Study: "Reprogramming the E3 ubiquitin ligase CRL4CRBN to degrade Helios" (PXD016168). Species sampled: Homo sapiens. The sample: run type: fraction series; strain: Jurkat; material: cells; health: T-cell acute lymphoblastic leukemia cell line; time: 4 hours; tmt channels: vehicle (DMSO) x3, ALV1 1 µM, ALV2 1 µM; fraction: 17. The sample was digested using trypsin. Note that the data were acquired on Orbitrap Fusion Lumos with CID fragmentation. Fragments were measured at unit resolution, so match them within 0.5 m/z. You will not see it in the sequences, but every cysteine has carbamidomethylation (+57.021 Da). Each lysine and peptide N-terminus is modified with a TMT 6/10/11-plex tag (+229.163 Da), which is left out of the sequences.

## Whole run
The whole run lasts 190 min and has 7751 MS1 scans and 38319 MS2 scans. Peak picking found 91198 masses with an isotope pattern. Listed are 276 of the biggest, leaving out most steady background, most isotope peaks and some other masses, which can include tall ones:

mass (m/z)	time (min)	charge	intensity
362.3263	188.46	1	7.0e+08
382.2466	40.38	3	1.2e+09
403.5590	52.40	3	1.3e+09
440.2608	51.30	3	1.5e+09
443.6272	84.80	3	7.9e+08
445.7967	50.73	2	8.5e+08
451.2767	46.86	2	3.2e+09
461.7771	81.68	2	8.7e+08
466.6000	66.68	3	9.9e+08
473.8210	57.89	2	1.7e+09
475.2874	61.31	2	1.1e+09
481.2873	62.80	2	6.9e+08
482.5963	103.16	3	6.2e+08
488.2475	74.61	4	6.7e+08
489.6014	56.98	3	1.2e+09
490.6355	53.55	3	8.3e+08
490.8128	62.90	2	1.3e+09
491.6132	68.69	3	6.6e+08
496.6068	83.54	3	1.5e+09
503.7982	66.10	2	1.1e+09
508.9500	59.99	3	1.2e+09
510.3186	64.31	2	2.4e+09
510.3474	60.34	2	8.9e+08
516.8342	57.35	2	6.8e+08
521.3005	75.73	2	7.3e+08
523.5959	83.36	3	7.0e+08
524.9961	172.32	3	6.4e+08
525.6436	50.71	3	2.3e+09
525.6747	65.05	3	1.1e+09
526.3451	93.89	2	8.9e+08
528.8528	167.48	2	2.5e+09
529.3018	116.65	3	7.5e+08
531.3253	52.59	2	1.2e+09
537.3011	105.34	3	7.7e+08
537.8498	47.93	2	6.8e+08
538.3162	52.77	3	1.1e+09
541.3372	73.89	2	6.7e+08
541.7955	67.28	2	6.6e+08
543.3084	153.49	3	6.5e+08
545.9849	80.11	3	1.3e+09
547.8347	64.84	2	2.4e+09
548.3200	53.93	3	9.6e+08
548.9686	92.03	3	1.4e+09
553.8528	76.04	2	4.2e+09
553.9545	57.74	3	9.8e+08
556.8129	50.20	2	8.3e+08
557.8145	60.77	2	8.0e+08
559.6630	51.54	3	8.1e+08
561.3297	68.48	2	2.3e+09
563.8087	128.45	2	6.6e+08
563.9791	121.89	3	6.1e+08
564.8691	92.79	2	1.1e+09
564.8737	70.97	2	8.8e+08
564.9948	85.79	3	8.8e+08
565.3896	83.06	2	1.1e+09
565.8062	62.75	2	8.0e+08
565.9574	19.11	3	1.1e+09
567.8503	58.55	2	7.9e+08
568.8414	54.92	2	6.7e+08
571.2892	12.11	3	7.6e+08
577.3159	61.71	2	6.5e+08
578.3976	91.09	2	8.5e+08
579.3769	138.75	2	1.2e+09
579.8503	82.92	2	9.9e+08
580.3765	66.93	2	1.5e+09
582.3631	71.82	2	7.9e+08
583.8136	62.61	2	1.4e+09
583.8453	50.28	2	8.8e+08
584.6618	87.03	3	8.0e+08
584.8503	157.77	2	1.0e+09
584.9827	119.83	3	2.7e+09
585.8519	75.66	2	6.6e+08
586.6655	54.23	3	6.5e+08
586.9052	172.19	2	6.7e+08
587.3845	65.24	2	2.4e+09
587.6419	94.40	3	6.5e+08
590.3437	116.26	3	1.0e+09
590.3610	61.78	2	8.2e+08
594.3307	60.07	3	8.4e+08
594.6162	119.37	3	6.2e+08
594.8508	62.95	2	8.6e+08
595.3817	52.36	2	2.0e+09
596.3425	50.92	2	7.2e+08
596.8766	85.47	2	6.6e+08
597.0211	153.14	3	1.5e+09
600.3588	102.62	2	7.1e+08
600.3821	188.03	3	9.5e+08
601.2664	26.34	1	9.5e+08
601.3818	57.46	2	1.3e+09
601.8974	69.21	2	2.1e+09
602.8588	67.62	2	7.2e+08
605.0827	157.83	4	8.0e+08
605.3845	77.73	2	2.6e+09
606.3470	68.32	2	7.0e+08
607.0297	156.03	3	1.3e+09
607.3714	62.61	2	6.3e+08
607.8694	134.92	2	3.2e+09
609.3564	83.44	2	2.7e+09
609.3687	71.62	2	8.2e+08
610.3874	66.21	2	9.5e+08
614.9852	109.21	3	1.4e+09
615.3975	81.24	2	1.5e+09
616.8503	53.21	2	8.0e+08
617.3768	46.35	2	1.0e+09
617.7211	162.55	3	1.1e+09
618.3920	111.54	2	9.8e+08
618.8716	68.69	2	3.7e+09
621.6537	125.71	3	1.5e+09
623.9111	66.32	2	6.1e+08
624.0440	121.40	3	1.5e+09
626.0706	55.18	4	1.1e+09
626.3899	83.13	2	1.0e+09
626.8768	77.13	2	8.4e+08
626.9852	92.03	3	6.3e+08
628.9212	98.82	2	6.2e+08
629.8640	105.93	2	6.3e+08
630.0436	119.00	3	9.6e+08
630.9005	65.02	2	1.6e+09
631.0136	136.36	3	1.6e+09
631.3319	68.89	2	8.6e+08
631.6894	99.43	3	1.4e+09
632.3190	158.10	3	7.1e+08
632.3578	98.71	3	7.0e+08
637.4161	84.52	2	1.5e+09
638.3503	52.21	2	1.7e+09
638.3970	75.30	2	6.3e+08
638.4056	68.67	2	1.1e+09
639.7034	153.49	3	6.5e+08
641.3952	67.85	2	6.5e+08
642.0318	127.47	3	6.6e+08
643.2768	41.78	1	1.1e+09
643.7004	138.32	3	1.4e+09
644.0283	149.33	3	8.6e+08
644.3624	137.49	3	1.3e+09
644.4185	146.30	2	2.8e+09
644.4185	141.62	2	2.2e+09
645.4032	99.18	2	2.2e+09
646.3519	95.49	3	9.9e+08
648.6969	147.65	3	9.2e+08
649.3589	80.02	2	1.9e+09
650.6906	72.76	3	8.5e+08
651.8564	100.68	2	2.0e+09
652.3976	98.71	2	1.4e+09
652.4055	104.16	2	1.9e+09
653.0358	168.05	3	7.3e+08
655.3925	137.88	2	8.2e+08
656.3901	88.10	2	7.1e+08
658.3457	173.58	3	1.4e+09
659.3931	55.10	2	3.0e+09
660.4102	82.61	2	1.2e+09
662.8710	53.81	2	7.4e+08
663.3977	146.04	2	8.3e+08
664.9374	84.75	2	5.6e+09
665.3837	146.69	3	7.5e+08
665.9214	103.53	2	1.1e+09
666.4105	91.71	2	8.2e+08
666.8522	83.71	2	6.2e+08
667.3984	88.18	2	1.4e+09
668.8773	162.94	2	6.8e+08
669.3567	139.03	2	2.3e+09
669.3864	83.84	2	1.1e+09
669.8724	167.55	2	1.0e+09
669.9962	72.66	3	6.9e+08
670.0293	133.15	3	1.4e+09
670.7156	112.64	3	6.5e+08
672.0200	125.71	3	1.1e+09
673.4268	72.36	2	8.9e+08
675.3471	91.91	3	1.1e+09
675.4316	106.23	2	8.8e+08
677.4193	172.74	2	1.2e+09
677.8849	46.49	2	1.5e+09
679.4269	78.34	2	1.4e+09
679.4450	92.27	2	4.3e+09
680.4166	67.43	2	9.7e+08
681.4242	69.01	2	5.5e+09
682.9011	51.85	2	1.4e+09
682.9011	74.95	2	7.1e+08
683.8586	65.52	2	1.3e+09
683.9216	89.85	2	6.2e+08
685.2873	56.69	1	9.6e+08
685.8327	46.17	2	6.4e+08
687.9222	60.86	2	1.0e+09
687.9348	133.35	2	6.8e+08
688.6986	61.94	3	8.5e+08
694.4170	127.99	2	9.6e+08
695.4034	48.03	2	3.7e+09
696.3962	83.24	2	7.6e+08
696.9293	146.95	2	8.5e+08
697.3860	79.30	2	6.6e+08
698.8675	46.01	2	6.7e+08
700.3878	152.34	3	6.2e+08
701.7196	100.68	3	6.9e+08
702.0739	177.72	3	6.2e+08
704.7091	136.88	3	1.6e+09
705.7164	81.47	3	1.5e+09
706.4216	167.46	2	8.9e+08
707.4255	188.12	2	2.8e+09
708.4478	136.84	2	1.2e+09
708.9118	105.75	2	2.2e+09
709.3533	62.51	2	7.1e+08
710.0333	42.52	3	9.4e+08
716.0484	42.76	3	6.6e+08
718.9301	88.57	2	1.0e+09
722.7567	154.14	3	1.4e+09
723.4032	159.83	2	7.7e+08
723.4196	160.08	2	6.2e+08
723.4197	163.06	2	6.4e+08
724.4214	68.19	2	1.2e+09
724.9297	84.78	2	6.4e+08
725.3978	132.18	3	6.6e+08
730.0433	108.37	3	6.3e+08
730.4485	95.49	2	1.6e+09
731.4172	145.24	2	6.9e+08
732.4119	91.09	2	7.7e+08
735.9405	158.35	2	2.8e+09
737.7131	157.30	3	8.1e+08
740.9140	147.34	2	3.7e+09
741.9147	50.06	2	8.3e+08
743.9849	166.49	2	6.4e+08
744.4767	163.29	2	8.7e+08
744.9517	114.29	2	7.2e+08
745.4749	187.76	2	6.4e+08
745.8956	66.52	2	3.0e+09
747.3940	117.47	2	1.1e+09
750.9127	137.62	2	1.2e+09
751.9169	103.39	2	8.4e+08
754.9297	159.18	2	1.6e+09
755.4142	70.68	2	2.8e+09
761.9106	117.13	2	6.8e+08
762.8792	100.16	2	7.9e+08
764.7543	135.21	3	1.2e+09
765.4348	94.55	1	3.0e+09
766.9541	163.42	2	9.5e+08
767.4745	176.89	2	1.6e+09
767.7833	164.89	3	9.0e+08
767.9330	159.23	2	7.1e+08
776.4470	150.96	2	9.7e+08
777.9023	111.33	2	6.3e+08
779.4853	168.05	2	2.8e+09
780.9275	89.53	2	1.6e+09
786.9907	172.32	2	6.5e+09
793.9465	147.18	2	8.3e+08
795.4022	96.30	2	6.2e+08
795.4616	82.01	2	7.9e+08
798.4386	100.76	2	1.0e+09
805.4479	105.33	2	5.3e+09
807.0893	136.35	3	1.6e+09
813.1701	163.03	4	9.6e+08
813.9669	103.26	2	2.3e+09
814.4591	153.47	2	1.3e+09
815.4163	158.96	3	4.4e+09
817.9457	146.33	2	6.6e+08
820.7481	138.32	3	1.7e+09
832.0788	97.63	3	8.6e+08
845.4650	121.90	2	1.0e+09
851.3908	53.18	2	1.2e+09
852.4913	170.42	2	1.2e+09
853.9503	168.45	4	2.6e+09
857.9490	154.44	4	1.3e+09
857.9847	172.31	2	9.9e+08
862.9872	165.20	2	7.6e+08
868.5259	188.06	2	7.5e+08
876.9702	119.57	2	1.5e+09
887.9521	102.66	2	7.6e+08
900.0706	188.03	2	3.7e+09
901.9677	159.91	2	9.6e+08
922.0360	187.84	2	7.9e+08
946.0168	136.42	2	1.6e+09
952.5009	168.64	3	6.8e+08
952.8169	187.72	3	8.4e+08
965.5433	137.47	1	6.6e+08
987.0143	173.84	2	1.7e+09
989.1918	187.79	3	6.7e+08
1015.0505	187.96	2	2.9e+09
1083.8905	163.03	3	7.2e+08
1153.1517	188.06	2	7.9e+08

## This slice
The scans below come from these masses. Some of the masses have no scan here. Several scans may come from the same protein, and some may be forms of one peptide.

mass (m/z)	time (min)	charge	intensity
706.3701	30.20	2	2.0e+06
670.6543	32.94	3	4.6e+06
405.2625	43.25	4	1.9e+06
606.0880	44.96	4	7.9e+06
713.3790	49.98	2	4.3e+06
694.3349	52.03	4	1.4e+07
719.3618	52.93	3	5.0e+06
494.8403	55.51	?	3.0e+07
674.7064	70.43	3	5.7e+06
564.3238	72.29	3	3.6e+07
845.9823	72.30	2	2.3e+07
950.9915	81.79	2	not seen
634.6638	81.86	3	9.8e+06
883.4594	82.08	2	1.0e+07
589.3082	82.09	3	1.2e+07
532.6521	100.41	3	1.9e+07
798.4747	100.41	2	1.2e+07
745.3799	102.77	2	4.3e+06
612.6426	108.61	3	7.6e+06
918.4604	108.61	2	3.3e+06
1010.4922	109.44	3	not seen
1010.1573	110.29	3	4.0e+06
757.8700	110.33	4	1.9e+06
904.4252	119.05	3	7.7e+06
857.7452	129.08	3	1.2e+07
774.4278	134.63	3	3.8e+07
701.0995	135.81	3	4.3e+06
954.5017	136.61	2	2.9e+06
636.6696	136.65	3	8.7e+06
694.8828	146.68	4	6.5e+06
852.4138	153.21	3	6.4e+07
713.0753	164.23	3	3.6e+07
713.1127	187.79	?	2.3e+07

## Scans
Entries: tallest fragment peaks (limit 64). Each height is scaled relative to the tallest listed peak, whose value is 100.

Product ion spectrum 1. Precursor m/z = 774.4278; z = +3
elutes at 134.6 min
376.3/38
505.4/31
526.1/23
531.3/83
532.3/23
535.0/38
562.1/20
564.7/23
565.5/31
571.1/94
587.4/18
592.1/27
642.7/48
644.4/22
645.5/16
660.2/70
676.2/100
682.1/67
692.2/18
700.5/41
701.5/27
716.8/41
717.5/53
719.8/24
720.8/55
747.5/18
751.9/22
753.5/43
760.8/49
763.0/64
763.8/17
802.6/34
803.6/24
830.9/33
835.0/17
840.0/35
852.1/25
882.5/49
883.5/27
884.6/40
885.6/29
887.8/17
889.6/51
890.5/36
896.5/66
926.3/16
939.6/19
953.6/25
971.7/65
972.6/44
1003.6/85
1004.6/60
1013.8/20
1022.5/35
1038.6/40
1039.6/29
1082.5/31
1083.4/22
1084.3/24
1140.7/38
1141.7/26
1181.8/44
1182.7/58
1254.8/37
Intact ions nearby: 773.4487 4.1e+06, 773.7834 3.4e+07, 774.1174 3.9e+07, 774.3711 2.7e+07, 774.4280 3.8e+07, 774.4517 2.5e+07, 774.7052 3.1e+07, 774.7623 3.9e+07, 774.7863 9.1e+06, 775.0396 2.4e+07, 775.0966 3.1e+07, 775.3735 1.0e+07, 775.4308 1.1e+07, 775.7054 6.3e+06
Fragment ions: 531.3 y5 | 644.4 y6 +L | 802.6 y8 +SA | 889.6 y9 +S | 1003.6 y10 +N | 1140.7 y11 +H | 571.1 y11++ | 676.2 y13++ +PI | 719.8 y14++ +S | 587.4 b3 +DLE | 700.5 b4 +L | 884.6 b6 +AL | 971.7 b7 +S | 1181.8 b9 +PI | 660.2 b10++ +H | 760.8 b12++ +NS | 896.5 b15++ +SAL | 953.6 b7-H2O | 532.3 y5 isotope | 885.6 b6 isotope | 890.5 y9 isotope | 972.6 b7 isotope | 1004.6 y10 isotope | 1141.7 y11 isotope
Possible peptides: {"DLELALSPIHNSSALPTTGR": "99%"}
Protein: Serine/threonine-protein kinase greatwall (MASTL, Q96GX5)

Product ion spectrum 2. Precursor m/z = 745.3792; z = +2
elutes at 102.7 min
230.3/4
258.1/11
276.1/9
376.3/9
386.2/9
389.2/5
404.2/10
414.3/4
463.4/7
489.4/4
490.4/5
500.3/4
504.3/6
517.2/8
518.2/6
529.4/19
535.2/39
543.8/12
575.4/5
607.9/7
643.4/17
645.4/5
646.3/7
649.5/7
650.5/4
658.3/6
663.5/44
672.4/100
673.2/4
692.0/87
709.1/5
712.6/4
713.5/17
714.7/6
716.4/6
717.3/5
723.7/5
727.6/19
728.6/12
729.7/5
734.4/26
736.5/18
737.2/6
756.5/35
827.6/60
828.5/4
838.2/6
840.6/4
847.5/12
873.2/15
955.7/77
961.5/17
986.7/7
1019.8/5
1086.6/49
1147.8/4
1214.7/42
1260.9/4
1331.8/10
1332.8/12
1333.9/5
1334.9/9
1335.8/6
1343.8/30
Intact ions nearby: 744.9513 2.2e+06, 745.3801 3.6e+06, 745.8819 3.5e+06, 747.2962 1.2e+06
Fragment ions: 276.1 y2 +EQ | 404.2 y3 +Q | 535.2 y4 +M | 663.5 y5 +Q | 734.4 y6 +A | 847.5 y7 +L | 961.5 y8 +N | 529.4 b3 +DAL | 643.4 b4 +N | 756.5 b5 +L | 827.6 b6 +A | 955.7 b7 +Q | 1086.6 b8 +M | 1214.7 b9 +Q | 1343.8 b10 +E | 258.1 y2-H2O | 386.2 y3-H2O | 517.2 y4-H2O | 645.4 y5-H2O | 646.3 y5-NH3 | 716.4 y6-H2O | 736.5 p-H2O++ | 828.5 b6 isotope
Possible peptides: {"DALNLAQMQEQ": "99%"}
Protein: ATPase family AAA domain-containing protein 3A (ATAD3A, Q9NVI7) (or a close relative)

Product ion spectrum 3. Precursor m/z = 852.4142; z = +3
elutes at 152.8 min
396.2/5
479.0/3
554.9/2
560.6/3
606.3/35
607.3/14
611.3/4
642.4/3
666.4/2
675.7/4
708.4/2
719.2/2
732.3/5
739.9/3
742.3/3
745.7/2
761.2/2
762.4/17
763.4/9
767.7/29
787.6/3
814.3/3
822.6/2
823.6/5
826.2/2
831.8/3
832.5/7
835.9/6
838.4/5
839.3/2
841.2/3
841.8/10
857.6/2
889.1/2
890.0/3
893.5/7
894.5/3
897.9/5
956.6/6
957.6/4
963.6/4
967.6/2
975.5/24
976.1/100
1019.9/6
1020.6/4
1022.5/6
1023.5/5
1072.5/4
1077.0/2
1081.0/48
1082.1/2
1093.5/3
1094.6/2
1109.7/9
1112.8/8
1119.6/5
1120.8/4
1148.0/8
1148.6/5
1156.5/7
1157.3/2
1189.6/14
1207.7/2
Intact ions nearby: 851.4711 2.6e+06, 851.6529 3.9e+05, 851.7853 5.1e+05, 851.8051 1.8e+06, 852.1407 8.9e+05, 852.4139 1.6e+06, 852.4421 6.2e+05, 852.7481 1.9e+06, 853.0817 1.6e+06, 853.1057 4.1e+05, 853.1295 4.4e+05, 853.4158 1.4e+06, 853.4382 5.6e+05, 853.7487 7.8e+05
Fragment ions: 396.2 y3 +GCC | 606.3 y5 +PL | 762.4 y6 +R | 893.5 y7 +M | 1022.5 y8 +E | 1093.5 y9 +A | 1207.7 y10 +N | 642.4 b4 | 857.6 b6 +SQ | 956.6 b7 +V | 1119.6 b8 +Y | 767.7 b12++ | 975.5 b15++ +EMR | 1081.0 b17++ +PL | 607.3 y5 isotope | 763.4 y6 isotope | 894.5 y7 isotope | 1023.5 y8 isotope | 1094.6 y9 isotope | 1120.8 b8 isotope
Possible peptides: {"IADISQVYTQNAEMRPLGCC": "99%"}
Protein: Proteasome subunit alpha type-6 (PSMA6, P60900)

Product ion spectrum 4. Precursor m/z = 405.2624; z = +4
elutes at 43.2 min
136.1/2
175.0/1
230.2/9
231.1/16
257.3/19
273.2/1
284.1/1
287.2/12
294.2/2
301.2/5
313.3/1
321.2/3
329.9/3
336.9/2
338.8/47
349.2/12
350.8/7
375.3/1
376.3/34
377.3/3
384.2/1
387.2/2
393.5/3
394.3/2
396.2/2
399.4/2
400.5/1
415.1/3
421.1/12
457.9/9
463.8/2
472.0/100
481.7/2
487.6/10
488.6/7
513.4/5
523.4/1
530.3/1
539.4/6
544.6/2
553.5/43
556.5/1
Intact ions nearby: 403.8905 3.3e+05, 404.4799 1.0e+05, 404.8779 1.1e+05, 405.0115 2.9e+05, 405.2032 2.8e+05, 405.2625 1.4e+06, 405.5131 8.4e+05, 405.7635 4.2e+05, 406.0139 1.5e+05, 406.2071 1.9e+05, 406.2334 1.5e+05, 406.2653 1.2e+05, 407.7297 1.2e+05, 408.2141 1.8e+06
Fragment ions: 376.3 y1 +K | 513.4 y2 +H | 257.3 y2++ | 350.8 b2++ +KL | 472.0 b4++ +IE | 553.5 b5++ +Y | 338.8 y3++ or y6-H2O+++ | 377.3 y1 isotope
Possible peptides: {"KLIEYHK": "95%"}
Protein: Glucosamine-6-phosphate deaminase 2 (GNPDA2, Q8TDQ7)

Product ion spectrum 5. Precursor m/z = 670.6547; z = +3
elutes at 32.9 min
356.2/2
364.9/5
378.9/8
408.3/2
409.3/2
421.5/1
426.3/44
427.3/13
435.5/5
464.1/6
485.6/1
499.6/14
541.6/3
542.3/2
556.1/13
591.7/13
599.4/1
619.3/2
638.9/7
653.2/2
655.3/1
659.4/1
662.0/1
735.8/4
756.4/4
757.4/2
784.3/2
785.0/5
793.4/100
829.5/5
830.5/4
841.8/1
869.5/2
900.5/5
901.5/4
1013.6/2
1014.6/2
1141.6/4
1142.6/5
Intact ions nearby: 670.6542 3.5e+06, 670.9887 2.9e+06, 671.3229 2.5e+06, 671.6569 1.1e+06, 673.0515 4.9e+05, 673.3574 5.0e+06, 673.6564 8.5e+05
Fragment ions: 426.3 y4 | 829.5 y7 +CQD | 900.5 y8 +A | 1013.6 y9 +L | 1141.6 y11 +GA | 619.3 b3 +DCN | 756.4 b4 +H | 378.9 b4++ | 869.5 b5 +L | 435.5 b5++ | 499.6 b7++ +GA | 591.7 b9++ +LA | 408.3 y4-H2O | 556.1 b8++ or y15+++ | 427.3 y4 isotope | 757.4 b4 isotope
Possible peptides: {"DCNHLGALACQDPPGR": "99%"}
Protein: Microtubule cross-linking factor 2 (MTCL2, O94964)

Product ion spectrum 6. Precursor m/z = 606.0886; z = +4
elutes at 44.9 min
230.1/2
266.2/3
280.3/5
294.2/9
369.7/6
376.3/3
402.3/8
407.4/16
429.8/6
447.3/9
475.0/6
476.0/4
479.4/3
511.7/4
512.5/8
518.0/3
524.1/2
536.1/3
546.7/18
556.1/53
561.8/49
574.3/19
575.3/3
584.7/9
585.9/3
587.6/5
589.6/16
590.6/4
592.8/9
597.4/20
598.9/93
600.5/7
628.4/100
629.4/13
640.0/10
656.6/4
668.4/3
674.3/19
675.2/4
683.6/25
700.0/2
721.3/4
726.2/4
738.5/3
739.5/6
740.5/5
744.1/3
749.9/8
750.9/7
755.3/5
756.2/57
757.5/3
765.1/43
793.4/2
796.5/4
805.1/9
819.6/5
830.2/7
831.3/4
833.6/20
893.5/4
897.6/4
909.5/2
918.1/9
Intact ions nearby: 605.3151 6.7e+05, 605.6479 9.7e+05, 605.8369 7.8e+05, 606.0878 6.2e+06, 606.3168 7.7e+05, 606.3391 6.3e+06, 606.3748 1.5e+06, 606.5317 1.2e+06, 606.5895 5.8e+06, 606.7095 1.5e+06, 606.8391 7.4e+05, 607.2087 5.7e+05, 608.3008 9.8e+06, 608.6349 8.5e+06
Fragment ions: 402.3 y4 | 628.4 y6 +PE | 700.0 y13++ | 805.1 y15++ +PL | 918.1 y17++ +PE | 587.6 b1 +K | 294.2 b1++ | 407.4 b3++ +PE | 512.5 b5++ +PL | 640.0 b8++ +SPA | 683.6 b9++ +S | 765.1 b10++ +Y | 833.6 b11++ +H | 897.6 b12++ +Q | 749.9 b17+++ | 738.5 y7-H2O | 556.1 b6++ or b11+++ | 598.9 b12+++ or y11-H2O++ | 674.3 b14+++ or b9-H2O++ | 629.4 y6 isotope
Possible peptides: {"KPEPLSPASYHQPEGVAR": "99%"}
Protein: Microtubule cross-linking factor 2 (MTCL2, O94964)

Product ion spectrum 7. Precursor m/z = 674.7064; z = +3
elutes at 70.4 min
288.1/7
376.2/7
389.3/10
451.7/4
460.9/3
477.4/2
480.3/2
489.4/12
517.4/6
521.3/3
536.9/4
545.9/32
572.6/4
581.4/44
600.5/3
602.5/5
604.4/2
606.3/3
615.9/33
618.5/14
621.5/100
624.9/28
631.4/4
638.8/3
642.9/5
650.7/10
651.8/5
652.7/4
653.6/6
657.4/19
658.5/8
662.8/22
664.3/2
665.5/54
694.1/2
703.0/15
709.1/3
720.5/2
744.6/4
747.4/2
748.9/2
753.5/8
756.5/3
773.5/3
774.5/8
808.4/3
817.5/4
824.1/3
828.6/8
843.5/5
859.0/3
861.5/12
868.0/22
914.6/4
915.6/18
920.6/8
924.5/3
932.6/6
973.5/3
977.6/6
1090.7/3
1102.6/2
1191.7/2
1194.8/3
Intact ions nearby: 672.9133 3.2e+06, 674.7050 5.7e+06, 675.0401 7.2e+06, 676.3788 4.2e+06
Fragment ions: 389.3 y3 +TIR | 517.4 y4 +Q | 618.5 y5 +T | 774.5 y7 +VG | 861.5 y8 +S | 932.6 y9 +A | 1102.6 y11 +GL | 720.5 b5 | 920.6 b7 +TV | 977.6 b8 +G | 489.4 b8++ | 1090.7 b9 +L | 545.9 b9++ | 581.4 b10++ +A | 624.9 b11++ +S | 703.0 b13++ +VG | 753.5 b14++ +T | 817.5 b15++ +Q | 868.0 b16++ +T | 924.5 b17++ +I | 600.5 y5-H2O | 657.4 y6-H2O | 756.5 y7-H2O | 843.5 y8-H2O | 615.9 b11-H2O++ | 665.5 b12-H2O++ | 859.0 b16-H2O++ | 477.4 a3 | 915.6 b17-H2O++ or y9-NH3 | 658.5 y6-H2O isotope
Possible peptides: {"STSSQTVGLASVGTQTIR": "99%"}
Protein: Microtubule cross-linking factor 2 (MTCL2, O94964)

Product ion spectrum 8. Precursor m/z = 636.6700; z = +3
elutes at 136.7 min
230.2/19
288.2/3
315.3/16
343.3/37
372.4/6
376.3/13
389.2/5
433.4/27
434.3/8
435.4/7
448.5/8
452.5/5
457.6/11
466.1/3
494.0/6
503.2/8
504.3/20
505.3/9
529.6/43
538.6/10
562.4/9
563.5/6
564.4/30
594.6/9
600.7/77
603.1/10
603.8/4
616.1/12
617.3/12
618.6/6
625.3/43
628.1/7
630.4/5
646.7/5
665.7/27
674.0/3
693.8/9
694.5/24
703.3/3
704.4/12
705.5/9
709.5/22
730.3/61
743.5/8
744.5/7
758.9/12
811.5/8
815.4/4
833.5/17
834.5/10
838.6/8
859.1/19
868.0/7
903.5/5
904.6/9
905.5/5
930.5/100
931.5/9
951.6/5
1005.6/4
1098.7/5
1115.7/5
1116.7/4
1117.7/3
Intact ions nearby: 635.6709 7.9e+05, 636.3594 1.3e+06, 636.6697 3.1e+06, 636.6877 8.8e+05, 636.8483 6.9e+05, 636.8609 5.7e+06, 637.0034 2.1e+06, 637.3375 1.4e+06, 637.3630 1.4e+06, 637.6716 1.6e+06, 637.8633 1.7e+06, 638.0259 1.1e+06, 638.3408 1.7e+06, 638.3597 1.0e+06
Fragment ions: 288.2 y2 +LR | 389.2 y3 +T | 504.3 y4 +D | 704.4 y6 +SI | 833.5 y7 +E | 904.6 y8 +A | 1005.6 y9 +T | 630.4 b4 | 743.5 b5 +L | 903.5 b6 +C | 538.6 b8++ +TA | 603.1 b9++ +E | 815.4 y7-H2O | 529.6 b8-H2O++ | 693.8 b11-H2O++ | 505.3 y4 isotope | 834.5 y7 isotope | 905.5 y8 isotope
Possible peptides: {"DTIALCTAESIDTLR": "99%"}
Protein: Phospholipid-transporting ATPase IG (ATP11C, Q8NB49)

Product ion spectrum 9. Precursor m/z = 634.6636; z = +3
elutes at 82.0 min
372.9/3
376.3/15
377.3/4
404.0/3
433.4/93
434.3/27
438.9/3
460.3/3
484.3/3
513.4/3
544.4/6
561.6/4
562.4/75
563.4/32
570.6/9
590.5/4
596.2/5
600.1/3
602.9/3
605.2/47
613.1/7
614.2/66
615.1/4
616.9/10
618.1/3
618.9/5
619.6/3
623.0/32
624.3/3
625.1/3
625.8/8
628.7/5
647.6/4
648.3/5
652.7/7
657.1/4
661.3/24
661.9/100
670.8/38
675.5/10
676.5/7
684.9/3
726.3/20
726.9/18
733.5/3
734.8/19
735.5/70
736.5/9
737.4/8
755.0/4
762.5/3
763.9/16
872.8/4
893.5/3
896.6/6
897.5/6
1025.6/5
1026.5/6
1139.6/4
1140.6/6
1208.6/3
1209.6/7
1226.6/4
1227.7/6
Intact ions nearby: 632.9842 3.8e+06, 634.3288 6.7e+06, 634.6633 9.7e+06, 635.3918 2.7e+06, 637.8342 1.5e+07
Fragment ions: 376.3 y1 +K | 433.4 y2 +G | 562.4 y3 +E | 675.5 y4 +L | 762.5 y5 +S | 438.9 y6++ +N | 460.3 b2 +TE | 896.6 b5 +YLC | 1025.6 b6 +E | 513.4 b6++ | 1139.6 b7 +N | 570.6 b7++ | 1226.6 b8 +S | 614.2 b8++ | 670.8 b9++ +L | 734.8 b10++ +E | 544.4 y3-H2O | 1208.6 b8-H2O | 661.3 b9-H2O++ | 726.3 b10-H2O++ or b10-NH3++ | 377.3 y1 isotope | 434.3 y2 isotope | 563.4 y3 isotope
Possible peptides: {"TEYLCENSLEGK as its M+1 isotope": "95%", "TEYLCEN[+0.9840]SLEGK": "5%"}
A deamidated peptide is hard to tell from a heavier isotope of the unmodified one.
Protein: Vezatin (VEZT, Q9HBM0)

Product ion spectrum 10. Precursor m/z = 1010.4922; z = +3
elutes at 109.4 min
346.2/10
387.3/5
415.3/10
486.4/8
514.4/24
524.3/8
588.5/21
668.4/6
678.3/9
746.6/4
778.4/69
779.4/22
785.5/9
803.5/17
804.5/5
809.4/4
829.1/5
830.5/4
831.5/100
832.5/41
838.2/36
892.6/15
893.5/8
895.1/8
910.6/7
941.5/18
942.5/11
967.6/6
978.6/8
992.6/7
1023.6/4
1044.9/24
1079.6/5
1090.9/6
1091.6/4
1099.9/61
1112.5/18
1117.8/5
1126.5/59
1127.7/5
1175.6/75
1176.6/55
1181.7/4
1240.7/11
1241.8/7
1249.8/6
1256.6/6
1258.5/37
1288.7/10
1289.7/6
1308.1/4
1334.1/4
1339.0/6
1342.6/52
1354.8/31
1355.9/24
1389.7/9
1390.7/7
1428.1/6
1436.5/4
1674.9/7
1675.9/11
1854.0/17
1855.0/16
Fragment ions: 346.2 y3 +GNR | 778.4 y7 | 941.5 y8 +Y | 1175.6 y10 +PH | 588.5 y10++ | 1288.7 y11 +L | 1389.7 y12 +T | 1674.9 y15 +PGM | 838.2 y15++ | 1099.9 y20++ | 1181.7 y21++ +Y | 1258.5 y23++ +PG | 1308.1 y24++ +V | 415.3 b2 +GQ | 514.4 b3 +V | 668.4 b5 +PG | 831.5 b6 +Y | 1240.7 b10 | 1044.9 b18++ | 1126.5 b19++ +Y | 1256.6 b21++ +PY | 1342.6 b23++ +GD | 1428.1 b25++ +GN | 829.1 y15-H2O++ | 1249.8 y23-H2O++ | 910.6 b7-H2O | 746.6 b13-H2O++ | 967.6 b17-H2O++ | 1117.8 b19-H2O++ | 387.3 a2 | 486.4 a3 | 803.5 a6 | 779.4 y7 isotope | 832.5 b6 isotope | 942.5 y8 isotope | 1176.6 y10 isotope | 1241.8 b10 isotope | 1289.7 y11 isotope | 1390.7 y12 isotope
Possible peptides: {"GQVPGYPPSQN[+0.9840]PGMTLPHYPYGDGNR": "60%", "GQVPGYPPSQ[+0.9840]NPGMTLPHYPYGDGNR": "20%", "GQVPGYPPSQNPGMTLPHYPYGDGNR as its M+1 isotope": "10%"}
A deamidated peptide is hard to tell from a heavier isotope of the unmodified one.
Protein: BAG family molecular chaperone regulator 4 (BAG4, O95429)

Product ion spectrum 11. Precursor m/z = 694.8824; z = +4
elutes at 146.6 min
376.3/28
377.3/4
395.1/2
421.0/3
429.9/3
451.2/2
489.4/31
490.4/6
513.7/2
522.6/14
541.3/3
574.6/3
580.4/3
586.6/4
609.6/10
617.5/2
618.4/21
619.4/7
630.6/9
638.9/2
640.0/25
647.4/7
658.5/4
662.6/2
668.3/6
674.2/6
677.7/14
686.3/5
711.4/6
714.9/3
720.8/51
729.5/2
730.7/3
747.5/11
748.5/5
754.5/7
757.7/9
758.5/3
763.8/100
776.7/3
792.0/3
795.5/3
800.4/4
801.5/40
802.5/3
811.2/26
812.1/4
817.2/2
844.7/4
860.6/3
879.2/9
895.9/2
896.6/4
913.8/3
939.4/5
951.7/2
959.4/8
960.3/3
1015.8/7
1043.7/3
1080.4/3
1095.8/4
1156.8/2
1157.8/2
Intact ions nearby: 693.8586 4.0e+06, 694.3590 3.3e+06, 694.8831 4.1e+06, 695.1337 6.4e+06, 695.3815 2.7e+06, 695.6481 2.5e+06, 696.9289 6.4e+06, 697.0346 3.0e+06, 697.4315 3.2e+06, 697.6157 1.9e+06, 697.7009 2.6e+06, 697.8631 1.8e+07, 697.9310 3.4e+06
Fragment ions: 376.3 y1 +K | 489.4 y2 +L | 618.4 y3 +E | 747.5 y4 +E | 860.6 y5 +L | 811.2 y12++ | 1043.7 b8 | 522.6 b8++ | 1156.8 b9 +L | 879.2 b15++ | 640.0 b16+++ +C | 677.7 b17+++ +L | 720.8 b18+++ +E | 763.8 b19+++ +E | 801.5 b20+++ +L | 377.3 y1 isotope | 490.4 y2 isotope | 619.4 y3 isotope | 748.5 y4 isotope | 1157.8 b9 isotope
Possible peptides: {"ILSDVTQGLPHAHSACLEELK": "99%"}
Protein: Vezatin (VEZT, Q9HBM0)

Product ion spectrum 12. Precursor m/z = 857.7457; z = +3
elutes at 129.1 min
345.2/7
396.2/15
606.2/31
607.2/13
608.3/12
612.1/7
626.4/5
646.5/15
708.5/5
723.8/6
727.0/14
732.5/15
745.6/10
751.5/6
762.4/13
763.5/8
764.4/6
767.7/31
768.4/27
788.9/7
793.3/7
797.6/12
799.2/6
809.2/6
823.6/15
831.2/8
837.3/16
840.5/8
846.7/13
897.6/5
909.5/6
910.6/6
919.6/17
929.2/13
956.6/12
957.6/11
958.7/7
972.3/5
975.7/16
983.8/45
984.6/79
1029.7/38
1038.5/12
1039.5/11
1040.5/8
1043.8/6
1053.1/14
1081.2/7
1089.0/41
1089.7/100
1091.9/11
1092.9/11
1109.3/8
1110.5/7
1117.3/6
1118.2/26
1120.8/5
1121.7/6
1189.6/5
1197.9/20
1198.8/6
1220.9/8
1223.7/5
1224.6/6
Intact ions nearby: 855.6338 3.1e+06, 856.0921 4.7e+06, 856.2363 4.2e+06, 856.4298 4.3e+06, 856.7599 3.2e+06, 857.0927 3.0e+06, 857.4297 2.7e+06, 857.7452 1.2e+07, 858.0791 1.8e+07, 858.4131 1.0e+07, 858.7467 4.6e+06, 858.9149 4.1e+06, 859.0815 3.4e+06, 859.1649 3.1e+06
Against scan 3, this peptide measures about 15.99 Da heavier. Recurring here: that scan's b7, b12++, y3, y5 and y6. Shifted by that mass, divided by the ion's charge: scan 3's b15++ to 983.8, b17++ to 1089.0, y7 to 909.5, y8 to 1038.5, y10 to 1223.7.
Fragment ions: 396.2 y3 +GCC | 606.2 y5 +PL | 762.4 y6 +R | 909.5 y7 +M[+15.9949] | 1038.5 y8 +E | 1223.7 y10 +NA | 727.0 y12++ +TQ | 956.6 b7 | 767.7 b12++ | 983.8 b15++ +EM[+15.9949]R | 1089.0 b17++ +PL | 1117.3 b18++ +G | 840.5 b6-NH3 | 607.2 y5 isotope | 763.5 y6 isotope
Possible peptides: {"IADISQVYTQNAEM[+15.9949]RPLGCC": "99%"}
Protein: Proteasome subunit alpha type-6 (PSMA6, P60900)

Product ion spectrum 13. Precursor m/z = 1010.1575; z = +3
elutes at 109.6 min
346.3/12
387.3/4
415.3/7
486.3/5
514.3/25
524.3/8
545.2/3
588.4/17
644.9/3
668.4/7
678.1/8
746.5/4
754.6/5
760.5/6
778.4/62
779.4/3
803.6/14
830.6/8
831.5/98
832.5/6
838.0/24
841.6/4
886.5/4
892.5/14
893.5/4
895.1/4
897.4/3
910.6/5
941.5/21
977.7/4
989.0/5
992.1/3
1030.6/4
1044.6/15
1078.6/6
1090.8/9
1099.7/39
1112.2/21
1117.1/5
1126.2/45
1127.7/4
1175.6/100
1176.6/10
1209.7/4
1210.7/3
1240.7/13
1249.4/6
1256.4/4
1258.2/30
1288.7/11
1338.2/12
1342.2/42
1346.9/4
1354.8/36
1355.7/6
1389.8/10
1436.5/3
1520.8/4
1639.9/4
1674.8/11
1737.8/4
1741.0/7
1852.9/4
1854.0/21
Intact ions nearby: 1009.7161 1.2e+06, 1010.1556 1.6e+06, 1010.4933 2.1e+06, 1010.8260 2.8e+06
Fragment ions: 346.3 y3 +GNR | 778.4 y7 | 941.5 y8 +Y | 1078.6 y9 +H | 1175.6 y10 +P | 588.4 y10++ | 1288.7 y11 +L | 644.9 y11++ | 1389.8 y12 +T | 1520.8 y13 +M | 1674.8 y15 +PG | 838.0 y15++ | 895.1 y16++ +N | 1099.7 y20++ | 1209.7 y22++ +GY | 1258.2 y23++ +P | 415.3 b2 +GQ | 514.3 b3 +V | 668.4 b5 +PG | 831.5 b6 +Y | 1240.7 b10 | 1354.8 b11 +N | 678.1 b11++ | 1639.9 b14 +PGM | 1741.0 b15 +T | 1854.0 b16 +L | 1044.6 b18++ +PH | 1126.2 b19++ +Y | 1256.4 b21++ +PY | 1342.2 b23++ +GD | 1090.8 y20-H2O++ | 910.6 b7-H2O | 1117.1 b19-H2O++ | 387.3 a2 | 486.3 a3 | 803.6 a6 | 779.4 y7 isotope | 832.5 b6 isotope | 1176.6 y10 isotope | 1355.7 b11 isotope
Possible peptides: {"GQVPGYPPSQNPGMTLPHYPYGDGNR": "99%"}
Protein: BAG family molecular chaperone regulator 4 (BAG4, O95429)

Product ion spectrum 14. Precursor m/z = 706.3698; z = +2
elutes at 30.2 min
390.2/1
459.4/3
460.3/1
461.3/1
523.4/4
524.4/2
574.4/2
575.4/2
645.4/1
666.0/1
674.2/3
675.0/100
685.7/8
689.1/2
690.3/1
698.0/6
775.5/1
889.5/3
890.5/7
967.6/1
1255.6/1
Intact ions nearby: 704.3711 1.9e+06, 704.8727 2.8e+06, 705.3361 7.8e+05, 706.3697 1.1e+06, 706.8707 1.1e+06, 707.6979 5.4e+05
Fragment ions: 523.4 y2 +M[+15.9949]K | 390.2 b1 +C | 574.4 b3 +AI | 889.5 b6 +EAD
Possible peptides: {"CAIEADM[+15.9949]K": "90%"}
Protein: Isoform 2 of Bromodomain-containing protein 8 (BRD8, Q9H0E9-2) (or a close relative)

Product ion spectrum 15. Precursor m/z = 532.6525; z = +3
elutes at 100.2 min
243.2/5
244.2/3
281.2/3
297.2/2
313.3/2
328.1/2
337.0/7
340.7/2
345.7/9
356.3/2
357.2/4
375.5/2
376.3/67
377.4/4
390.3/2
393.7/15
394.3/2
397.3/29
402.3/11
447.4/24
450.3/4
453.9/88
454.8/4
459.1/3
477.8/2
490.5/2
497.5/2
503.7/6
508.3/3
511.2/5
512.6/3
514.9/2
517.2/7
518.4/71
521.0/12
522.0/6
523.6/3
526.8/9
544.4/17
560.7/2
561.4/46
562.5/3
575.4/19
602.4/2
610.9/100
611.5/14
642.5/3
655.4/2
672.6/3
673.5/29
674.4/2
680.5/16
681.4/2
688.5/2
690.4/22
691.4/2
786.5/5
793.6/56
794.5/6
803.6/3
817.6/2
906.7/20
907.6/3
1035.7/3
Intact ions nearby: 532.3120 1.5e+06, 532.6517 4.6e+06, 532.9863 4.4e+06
Fragment ions: 376.3 y1 +K | 447.4 y2 +A | 561.4 y3 +N | 281.2 y3++ | 690.4 y4 +E | 345.7 y4++ | 803.6 y5 +I | 402.3 y5++ | 459.1 y6++ +I | 680.5 b4 | 793.6 b5 +I | 397.3 b5++ | 906.7 b6 +I | 453.9 b6++ | 1035.7 b7 +E | 518.4 b7++ | 575.4 b8++ +N | 610.9 b9++ +A | 544.4 y3-NH3 | 673.5 y4-NH3 | 786.5 y5-NH3 | 390.3 a2 | 526.8 p-H2O+++ | 377.4 y1 isotope | 562.5 y3 isotope | 674.4 y4-NH3 isotope | 681.4 b4 isotope | 691.4 y4 isotope | 794.5 b5 isotope | 907.6 b6 isotope
Possible peptides: {"STVYIIENAK": "99%"}
Protein: Phospholipid-transporting ATPase IG (ATP11C, Q8NB49)

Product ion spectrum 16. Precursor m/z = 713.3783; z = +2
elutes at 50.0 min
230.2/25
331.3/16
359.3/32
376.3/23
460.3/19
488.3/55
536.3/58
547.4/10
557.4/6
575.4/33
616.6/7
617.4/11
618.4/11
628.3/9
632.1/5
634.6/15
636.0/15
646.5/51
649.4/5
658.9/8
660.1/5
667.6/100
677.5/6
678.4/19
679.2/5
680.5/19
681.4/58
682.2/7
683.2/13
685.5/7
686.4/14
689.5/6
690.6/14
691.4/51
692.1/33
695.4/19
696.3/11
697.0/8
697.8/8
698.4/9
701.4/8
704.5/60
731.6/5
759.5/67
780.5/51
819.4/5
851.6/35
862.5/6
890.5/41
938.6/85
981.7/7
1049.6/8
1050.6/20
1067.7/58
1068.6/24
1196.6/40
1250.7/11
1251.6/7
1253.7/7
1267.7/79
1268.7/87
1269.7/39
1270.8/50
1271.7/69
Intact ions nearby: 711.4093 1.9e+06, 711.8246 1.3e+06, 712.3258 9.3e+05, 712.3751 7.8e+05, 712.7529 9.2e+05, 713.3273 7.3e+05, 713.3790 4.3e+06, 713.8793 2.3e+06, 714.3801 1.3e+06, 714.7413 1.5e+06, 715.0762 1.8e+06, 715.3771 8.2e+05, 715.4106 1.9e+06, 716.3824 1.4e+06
Fragment ions: 376.3 y1 +K | 536.3 y2 +C | 667.6 y3 +M | 780.5 y4 +L | 851.6 y5 +A | 938.6 y6 +S | 1067.7 y7 +E | 359.3 b1 +E | 488.3 b2 +E | 575.4 b3 +S | 646.5 b4 +A | 759.5 b5 +L | 890.5 b6 +M | 649.4 y3-H2O | 1049.6 y7-H2O | 557.4 b3-H2O | 628.3 b4-H2O | 331.3 a1 | 460.3 a2 | 547.4 a3 | 618.4 a4 | 731.6 a5 | 862.5 a6 | 1050.6 b7 or y7-NH3 | 704.5 p-H2O++ | 1068.6 y7 isotope
Possible peptides: {"EESALMCK": "99%"}
Protein: Microtubule cross-linking factor 2 (MTCL2, O94964)

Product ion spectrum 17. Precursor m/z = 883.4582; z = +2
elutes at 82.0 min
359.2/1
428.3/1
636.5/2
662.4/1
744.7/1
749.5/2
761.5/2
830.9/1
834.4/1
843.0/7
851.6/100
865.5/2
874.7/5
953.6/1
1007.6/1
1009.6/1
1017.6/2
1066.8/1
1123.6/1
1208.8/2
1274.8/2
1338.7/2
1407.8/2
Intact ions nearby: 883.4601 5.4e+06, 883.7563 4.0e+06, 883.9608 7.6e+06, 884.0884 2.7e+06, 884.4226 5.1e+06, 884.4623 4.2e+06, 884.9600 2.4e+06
Fragment ions: 428.3 y4 | 359.2 b1 +E | 636.5 b3 +NY | 749.5 b4 +L | 1338.7 b10 | 874.7 p-H2O++
Possible peptides: {"ENYLGNSLM[+15.9949]APVGR": "90%"}
Protein: Multiple myeloma tumor-associated protein 2 (MMTAG2, Q9BU76)

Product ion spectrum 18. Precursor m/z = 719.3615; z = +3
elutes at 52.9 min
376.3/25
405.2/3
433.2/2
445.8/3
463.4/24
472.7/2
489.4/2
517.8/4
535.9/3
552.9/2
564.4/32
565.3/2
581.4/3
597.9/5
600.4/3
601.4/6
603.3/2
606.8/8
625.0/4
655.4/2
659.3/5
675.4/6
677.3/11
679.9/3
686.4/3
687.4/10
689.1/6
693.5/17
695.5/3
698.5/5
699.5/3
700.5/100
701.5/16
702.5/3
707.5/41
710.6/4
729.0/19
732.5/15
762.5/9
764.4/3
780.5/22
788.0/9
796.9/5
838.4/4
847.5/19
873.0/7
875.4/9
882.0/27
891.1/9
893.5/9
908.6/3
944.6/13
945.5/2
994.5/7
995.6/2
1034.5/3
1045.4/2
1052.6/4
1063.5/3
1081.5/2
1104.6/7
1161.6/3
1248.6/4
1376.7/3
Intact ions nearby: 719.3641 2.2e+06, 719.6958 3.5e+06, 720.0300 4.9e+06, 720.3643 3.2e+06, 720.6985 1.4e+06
Fragment ions: 376.3 y1 +K | 463.4 y2 +S | 564.4 y3 +T | 693.5 y4 +E | 780.5 y5 +S | 908.6 y6 +Q | 1052.6 y8 +GS | 606.8 y9++ +C | 729.0 y11++ +PF | 601.4 b4 | 700.5 b5 +V | 944.6 b7 +PF | 1104.6 b8 +C | 552.9 b8++ | 1161.6 b9 +G | 581.4 b9++ | 1248.6 b10 +S | 625.0 b10++ | 1376.7 b11 +Q | 689.1 b11++ | 732.5 b12++ +S | 796.9 b13++ +E | 847.5 b14++ +T | 891.1 b15++ +S | 675.4 y4-H2O | 762.5 y5-H2O | 517.8 y8-H2O++ | 788.0 b13-H2O++ | 838.4 b14-H2O++ | 882.0 b15-H2O++ | 565.3 y3 isotope | 701.5 b5 isotope | 945.5 b7 isotope
Possible peptides: {"GQADVPFCGSQSETSK": "99%"}
Protein: Cullin-9 (CUL9, Q8IWT3)

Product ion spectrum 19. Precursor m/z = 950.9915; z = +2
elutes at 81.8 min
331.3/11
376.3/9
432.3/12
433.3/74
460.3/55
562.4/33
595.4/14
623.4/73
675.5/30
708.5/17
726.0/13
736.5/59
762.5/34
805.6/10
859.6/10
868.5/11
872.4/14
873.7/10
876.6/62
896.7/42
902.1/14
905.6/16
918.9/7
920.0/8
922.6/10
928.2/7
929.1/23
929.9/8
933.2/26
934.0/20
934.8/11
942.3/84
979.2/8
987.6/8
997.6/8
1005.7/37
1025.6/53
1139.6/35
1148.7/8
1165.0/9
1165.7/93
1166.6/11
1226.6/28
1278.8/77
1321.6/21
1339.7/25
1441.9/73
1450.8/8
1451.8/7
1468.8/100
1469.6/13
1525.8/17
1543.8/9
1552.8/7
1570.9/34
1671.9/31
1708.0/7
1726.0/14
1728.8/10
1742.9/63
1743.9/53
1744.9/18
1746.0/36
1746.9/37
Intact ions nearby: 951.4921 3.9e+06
Fragment ions: 376.3 y1 +K | 433.3 y2 +G | 562.4 y3 +E | 675.5 y4 +L | 762.5 y5 +S | 876.6 y6 +N | 1005.7 y7 +E | 1165.7 y8 +C | 1278.8 y9 +L | 1441.9 y10 +Y | 1570.9 y11 +E | 331.3 b1 +T | 460.3 b2 +E | 623.4 b3 +Y | 736.5 b4 +L | 896.7 b5 +C | 1025.6 b6 +E | 1139.6 b7 +N | 1226.6 b8 +S | 1339.7 b9 +L | 1468.8 b10 +E | 1525.8 b11 +G | 859.6 y6-NH3 | 987.6 y7-H2O | 1148.7 y8-NH3 | 1552.8 y11-H2O | 1321.6 b9-H2O | 1450.8 b10-H2O | 432.3 a2 | 595.4 a3 | 708.5 a4 | 868.5 a5 | 997.6 a6 | 942.3 p-H2O++ | 1166.6 y8 isotope | 1469.6 b10 isotope
Possible peptides: {"TEYLCENSLEGK": "99%"}
Protein: Vezatin (VEZT, Q9HBM0)

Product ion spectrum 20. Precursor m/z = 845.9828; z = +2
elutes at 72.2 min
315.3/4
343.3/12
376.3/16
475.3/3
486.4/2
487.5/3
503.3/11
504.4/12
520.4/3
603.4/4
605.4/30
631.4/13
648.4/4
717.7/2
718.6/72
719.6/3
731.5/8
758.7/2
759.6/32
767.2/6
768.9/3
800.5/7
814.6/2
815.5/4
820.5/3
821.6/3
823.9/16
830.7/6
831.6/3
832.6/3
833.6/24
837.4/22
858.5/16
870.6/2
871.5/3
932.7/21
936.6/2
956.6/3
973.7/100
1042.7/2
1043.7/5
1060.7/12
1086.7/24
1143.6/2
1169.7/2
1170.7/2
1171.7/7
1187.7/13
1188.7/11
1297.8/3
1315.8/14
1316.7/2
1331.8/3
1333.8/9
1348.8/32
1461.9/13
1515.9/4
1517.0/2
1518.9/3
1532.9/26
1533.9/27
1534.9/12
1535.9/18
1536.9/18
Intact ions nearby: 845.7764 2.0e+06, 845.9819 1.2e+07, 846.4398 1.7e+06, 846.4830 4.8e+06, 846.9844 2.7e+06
Fragment ions: 376.3 y1 +K | 504.4 y2 +Q | 605.4 y3 +T | 718.6 y4 +I | 833.6 y5 +D | 932.7 y6 +V | 1060.7 y7 +Q | 1188.7 y8 +Q | 1348.8 y9 +C | 343.3 b1 +L | 503.3 b2 +C | 631.4 b3 +Q | 759.6 b4 +Q | 858.5 b5 +V | 973.7 b6 +D | 1086.7 b7 +I | 1187.7 b8 +T | 1315.8 b9 +Q | 486.4 y2-H2O | 487.5 y2-NH3 | 815.5 y5-H2O | 1042.7 y7-H2O | 1043.7 y7-NH3 | 1171.7 y8-NH3 | 1331.8 y9-NH3 | 956.6 b6-NH3 | 1169.7 b8-H2O | 1297.8 b9-H2O | 315.3 a1 | 475.3 a2 | 603.4 a3 | 731.5 a4 | 719.6 y4 isotope | 1316.7 b9 isotope
Possible peptides: {"LCQQVDITQK": "99%"}
Protein: Mitofusin-1 (MFN1, Q8IWA4)

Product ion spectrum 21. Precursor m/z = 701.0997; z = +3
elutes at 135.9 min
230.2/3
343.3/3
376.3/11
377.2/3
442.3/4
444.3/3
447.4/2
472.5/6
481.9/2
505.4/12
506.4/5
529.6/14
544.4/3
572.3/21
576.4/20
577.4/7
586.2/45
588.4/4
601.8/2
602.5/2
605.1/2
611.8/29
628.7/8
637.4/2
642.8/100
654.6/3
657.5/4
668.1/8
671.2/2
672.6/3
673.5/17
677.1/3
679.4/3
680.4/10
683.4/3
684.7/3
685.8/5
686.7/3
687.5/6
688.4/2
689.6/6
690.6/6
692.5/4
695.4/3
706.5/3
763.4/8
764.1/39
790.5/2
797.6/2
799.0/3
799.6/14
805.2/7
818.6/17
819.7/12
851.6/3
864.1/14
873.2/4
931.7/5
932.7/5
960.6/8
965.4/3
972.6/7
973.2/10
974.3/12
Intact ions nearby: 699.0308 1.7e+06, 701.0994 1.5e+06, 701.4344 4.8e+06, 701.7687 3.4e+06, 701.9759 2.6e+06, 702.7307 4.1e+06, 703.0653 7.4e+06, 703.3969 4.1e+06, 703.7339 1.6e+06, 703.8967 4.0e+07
Fragment ions: 376.3 y1 +K | 505.4 y2 +E | 576.4 y3 +A | 818.6 y5 +LE | 931.7 y6 +L | 529.6 b5++ | 586.2 b6++ +L | 642.8 b7++ +L | 797.6 b3-NH3 | 377.2 y1 isotope | 506.4 y2 isotope | 577.4 y3 isotope
Possible peptides: {"QKVENLLLEAEK": "85%"}
Protein: Rho-associated protein kinase 2 (ROCK2, O75116)

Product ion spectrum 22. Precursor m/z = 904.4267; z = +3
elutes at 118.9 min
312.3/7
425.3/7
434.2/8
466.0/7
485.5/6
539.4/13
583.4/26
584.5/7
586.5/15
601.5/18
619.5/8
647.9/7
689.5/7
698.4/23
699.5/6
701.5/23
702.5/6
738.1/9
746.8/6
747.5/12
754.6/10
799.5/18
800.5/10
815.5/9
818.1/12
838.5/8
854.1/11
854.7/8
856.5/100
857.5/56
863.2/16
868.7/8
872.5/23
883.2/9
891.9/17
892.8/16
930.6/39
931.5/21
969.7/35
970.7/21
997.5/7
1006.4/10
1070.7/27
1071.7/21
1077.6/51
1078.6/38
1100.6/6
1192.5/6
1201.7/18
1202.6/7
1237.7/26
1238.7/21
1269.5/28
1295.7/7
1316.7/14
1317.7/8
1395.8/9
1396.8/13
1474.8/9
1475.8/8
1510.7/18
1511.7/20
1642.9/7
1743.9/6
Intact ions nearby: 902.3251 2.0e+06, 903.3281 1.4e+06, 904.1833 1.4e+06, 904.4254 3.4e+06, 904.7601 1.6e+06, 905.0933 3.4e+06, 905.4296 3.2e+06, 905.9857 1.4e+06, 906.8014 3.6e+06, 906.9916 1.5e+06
Fragment ions: 312.3 y2 +HR | 425.3 y3 +L | 583.4 y5 +SA | 698.4 y6 +D | 799.5 y7 +T | 856.5 y8 +G | 969.7 y9 +I | 485.5 y9++ | 1070.7 y10 +T | 1201.7 y11 +M | 601.5 y11++ | 1316.7 y12 +D | 1474.8 y14 +GT | 738.1 y14++ | 818.1 y15++ +C | 891.9 y16++ +F | 1006.4 y18++ +ND | 586.5 b4 | 701.5 b5 +D | 815.5 b6 +N | 930.6 b7 +D | 466.0 b7++ | 1077.6 b8 +F | 539.4 b8++ | 1237.7 b9 +C | 619.5 b9++ | 647.9 b10++ +G | 1395.8 b11 +T | 1510.7 b12 +D | 1269.5 b22++ | 838.5 y8-H2O | 689.5 b11-H2O++ | 863.2 b14-H2O++ | 584.5 y5 isotope | 699.5 y6 isotope | 702.5 b5 isotope | 800.5 y7 isotope | 857.5 y8 isotope | 931.5 b7 isotope | 970.7 y9 isotope | 1071.7 y10 isotope | 1078.6 b8 isotope | 1202.6 y11 isotope | 1238.7 b9 isotope | 1317.7 y12 isotope | 1475.8 y14 isotope | 1511.7 b12 isotope
Possible peptides: {"VGSIDNDFCGTDMTIGTDSALHR": "99%"}
Protein: ATP-dependent 6-phosphofructokinase, platelet type (PFKP, Q01813) (or a close relative)

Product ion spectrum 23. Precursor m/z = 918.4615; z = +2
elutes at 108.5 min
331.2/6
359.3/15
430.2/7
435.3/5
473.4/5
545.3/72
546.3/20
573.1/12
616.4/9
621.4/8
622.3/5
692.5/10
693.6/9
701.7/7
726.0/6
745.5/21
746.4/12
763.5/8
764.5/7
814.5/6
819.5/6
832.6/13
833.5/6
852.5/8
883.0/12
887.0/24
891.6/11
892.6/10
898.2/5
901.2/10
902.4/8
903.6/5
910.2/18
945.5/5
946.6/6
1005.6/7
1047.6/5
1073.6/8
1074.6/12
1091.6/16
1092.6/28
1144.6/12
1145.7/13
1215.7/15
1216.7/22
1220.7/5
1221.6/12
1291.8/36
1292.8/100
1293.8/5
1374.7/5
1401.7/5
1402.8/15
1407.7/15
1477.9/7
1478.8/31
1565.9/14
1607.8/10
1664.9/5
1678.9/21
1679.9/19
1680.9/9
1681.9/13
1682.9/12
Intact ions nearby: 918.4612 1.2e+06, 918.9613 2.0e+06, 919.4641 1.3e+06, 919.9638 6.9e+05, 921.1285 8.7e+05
Fragment ions: 435.3 y3 +YPR | 621.4 y4 +W | 692.5 y5 +A | 763.5 y6 +A | 891.6 y7 +Q | 1091.6 y9 +SL | 1220.7 y10 +E | 1291.8 y11 +A | 1477.9 y13 +AD | 359.3 b1 +E | 430.2 b2 +A | 545.3 b3 +D | 616.4 b4 +A | 745.5 b5 +E | 832.6 b6 +S | 945.5 b7 +L | 1144.6 b9 +QA | 1215.7 b10 +A | 1401.7 b11 +W | 1074.6 y9-NH3 | 814.5 b6-H2O | 331.2 a1 | 546.3 b3 isotope | 746.4 b5 isotope | 833.5 b6 isotope
Possible peptides: {"EADAESLQAAWYPR": "99%"}
Protein: 8-oxo-dGDP phosphatase NUDT18 (NUDT18, Q6ZVK8)

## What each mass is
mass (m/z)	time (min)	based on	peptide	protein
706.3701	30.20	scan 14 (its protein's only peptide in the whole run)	CAIEADM[+15.9949]K	BRD8 (or a close relative) (rests on one peptide)
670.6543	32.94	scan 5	DCNHLGALACQDPPGR	MTCL2
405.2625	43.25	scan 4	KLIEYHK	GNPDA2
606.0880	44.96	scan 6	KPEPLSPASYHQPEGVAR	MTCL2
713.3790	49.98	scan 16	EESALMCK	MTCL2
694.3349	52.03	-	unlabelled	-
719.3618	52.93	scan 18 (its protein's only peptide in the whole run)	GQADVPFCGSQSETSK	CUL9 (rests on one peptide)
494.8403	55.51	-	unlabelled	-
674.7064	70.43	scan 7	STSSQTVGLASVGTQTIR	MTCL2
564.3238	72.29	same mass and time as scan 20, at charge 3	LCQQVDITQK	MFN1
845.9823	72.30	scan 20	LCQQVDITQK	MFN1
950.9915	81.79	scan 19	TEYLCENSLEGK	VEZT
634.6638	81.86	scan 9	TEYLCENSLEGK as its M+1 isotope	VEZT
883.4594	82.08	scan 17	ENYLGNSLM[+15.9949]APVGR	MMTAG2
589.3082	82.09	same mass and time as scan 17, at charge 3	ENYLGNSLM[+15.9949]APVGR	MMTAG2
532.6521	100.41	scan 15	STVYIIENAK	ATP11C
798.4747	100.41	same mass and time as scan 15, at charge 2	STVYIIENAK	ATP11C
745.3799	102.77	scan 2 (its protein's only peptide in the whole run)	DALNLAQMQEQ	ATAD3A (or a close relative) (rests on one peptide)
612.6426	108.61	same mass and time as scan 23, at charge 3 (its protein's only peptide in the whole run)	EADAESLQAAWYPR	NUDT18 (rests on one peptide)
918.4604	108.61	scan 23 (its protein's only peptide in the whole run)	EADAESLQAAWYPR	NUDT18 (rests on one peptide)
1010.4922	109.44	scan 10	GQVPGYPPSQN[+0.9840]PGMTLPHYPYGDGNR (uncertain)	BAG4
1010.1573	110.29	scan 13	GQVPGYPPSQNPGMTLPHYPYGDGNR	BAG4
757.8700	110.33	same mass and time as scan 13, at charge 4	GQVPGYPPSQNPGMTLPHYPYGDGNR	BAG4
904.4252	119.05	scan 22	VGSIDNDFCGTDMTIGTDSALHR	PFKP (or a close relative)
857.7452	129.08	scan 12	IADISQVYTQNAEM[+15.9949]RPLGCC	PSMA6
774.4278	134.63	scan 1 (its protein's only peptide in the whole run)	DLELALSPIHNSSALPTTGR	MASTL (rests on one peptide)
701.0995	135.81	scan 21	QKVENLLLEAEK	ROCK2
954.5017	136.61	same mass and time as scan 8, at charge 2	DTIALCTAESIDTLR	ATP11C
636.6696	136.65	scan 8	DTIALCTAESIDTLR	ATP11C
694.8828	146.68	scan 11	ILSDVTQGLPHAHSACLEELK	VEZT
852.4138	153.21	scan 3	IADISQVYTQNAEMRPLGCC	PSMA6
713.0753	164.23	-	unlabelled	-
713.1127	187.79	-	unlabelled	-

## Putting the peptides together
- Scans 5, 6, 7 and 16: 4 peptides of Microtubule cross-linking factor 2 (MTCL2, O94964). These scans cover residues 393-400, 1221-1236, 1367-1384 and 1553-1570 of its 1661 residues.
- Scans 8 and 15: 2 peptides of Phospholipid-transporting ATPase IG (ATP11C, Q8NB49). These scans cover residues 126-135 and 195-209 of its 1132 residues.
- Scans 9, 11 and 19: 2 peptides of Vezatin (VEZT, Q9HBM0). These scans cover residues 373-393 and 661-672 of its 779 residues.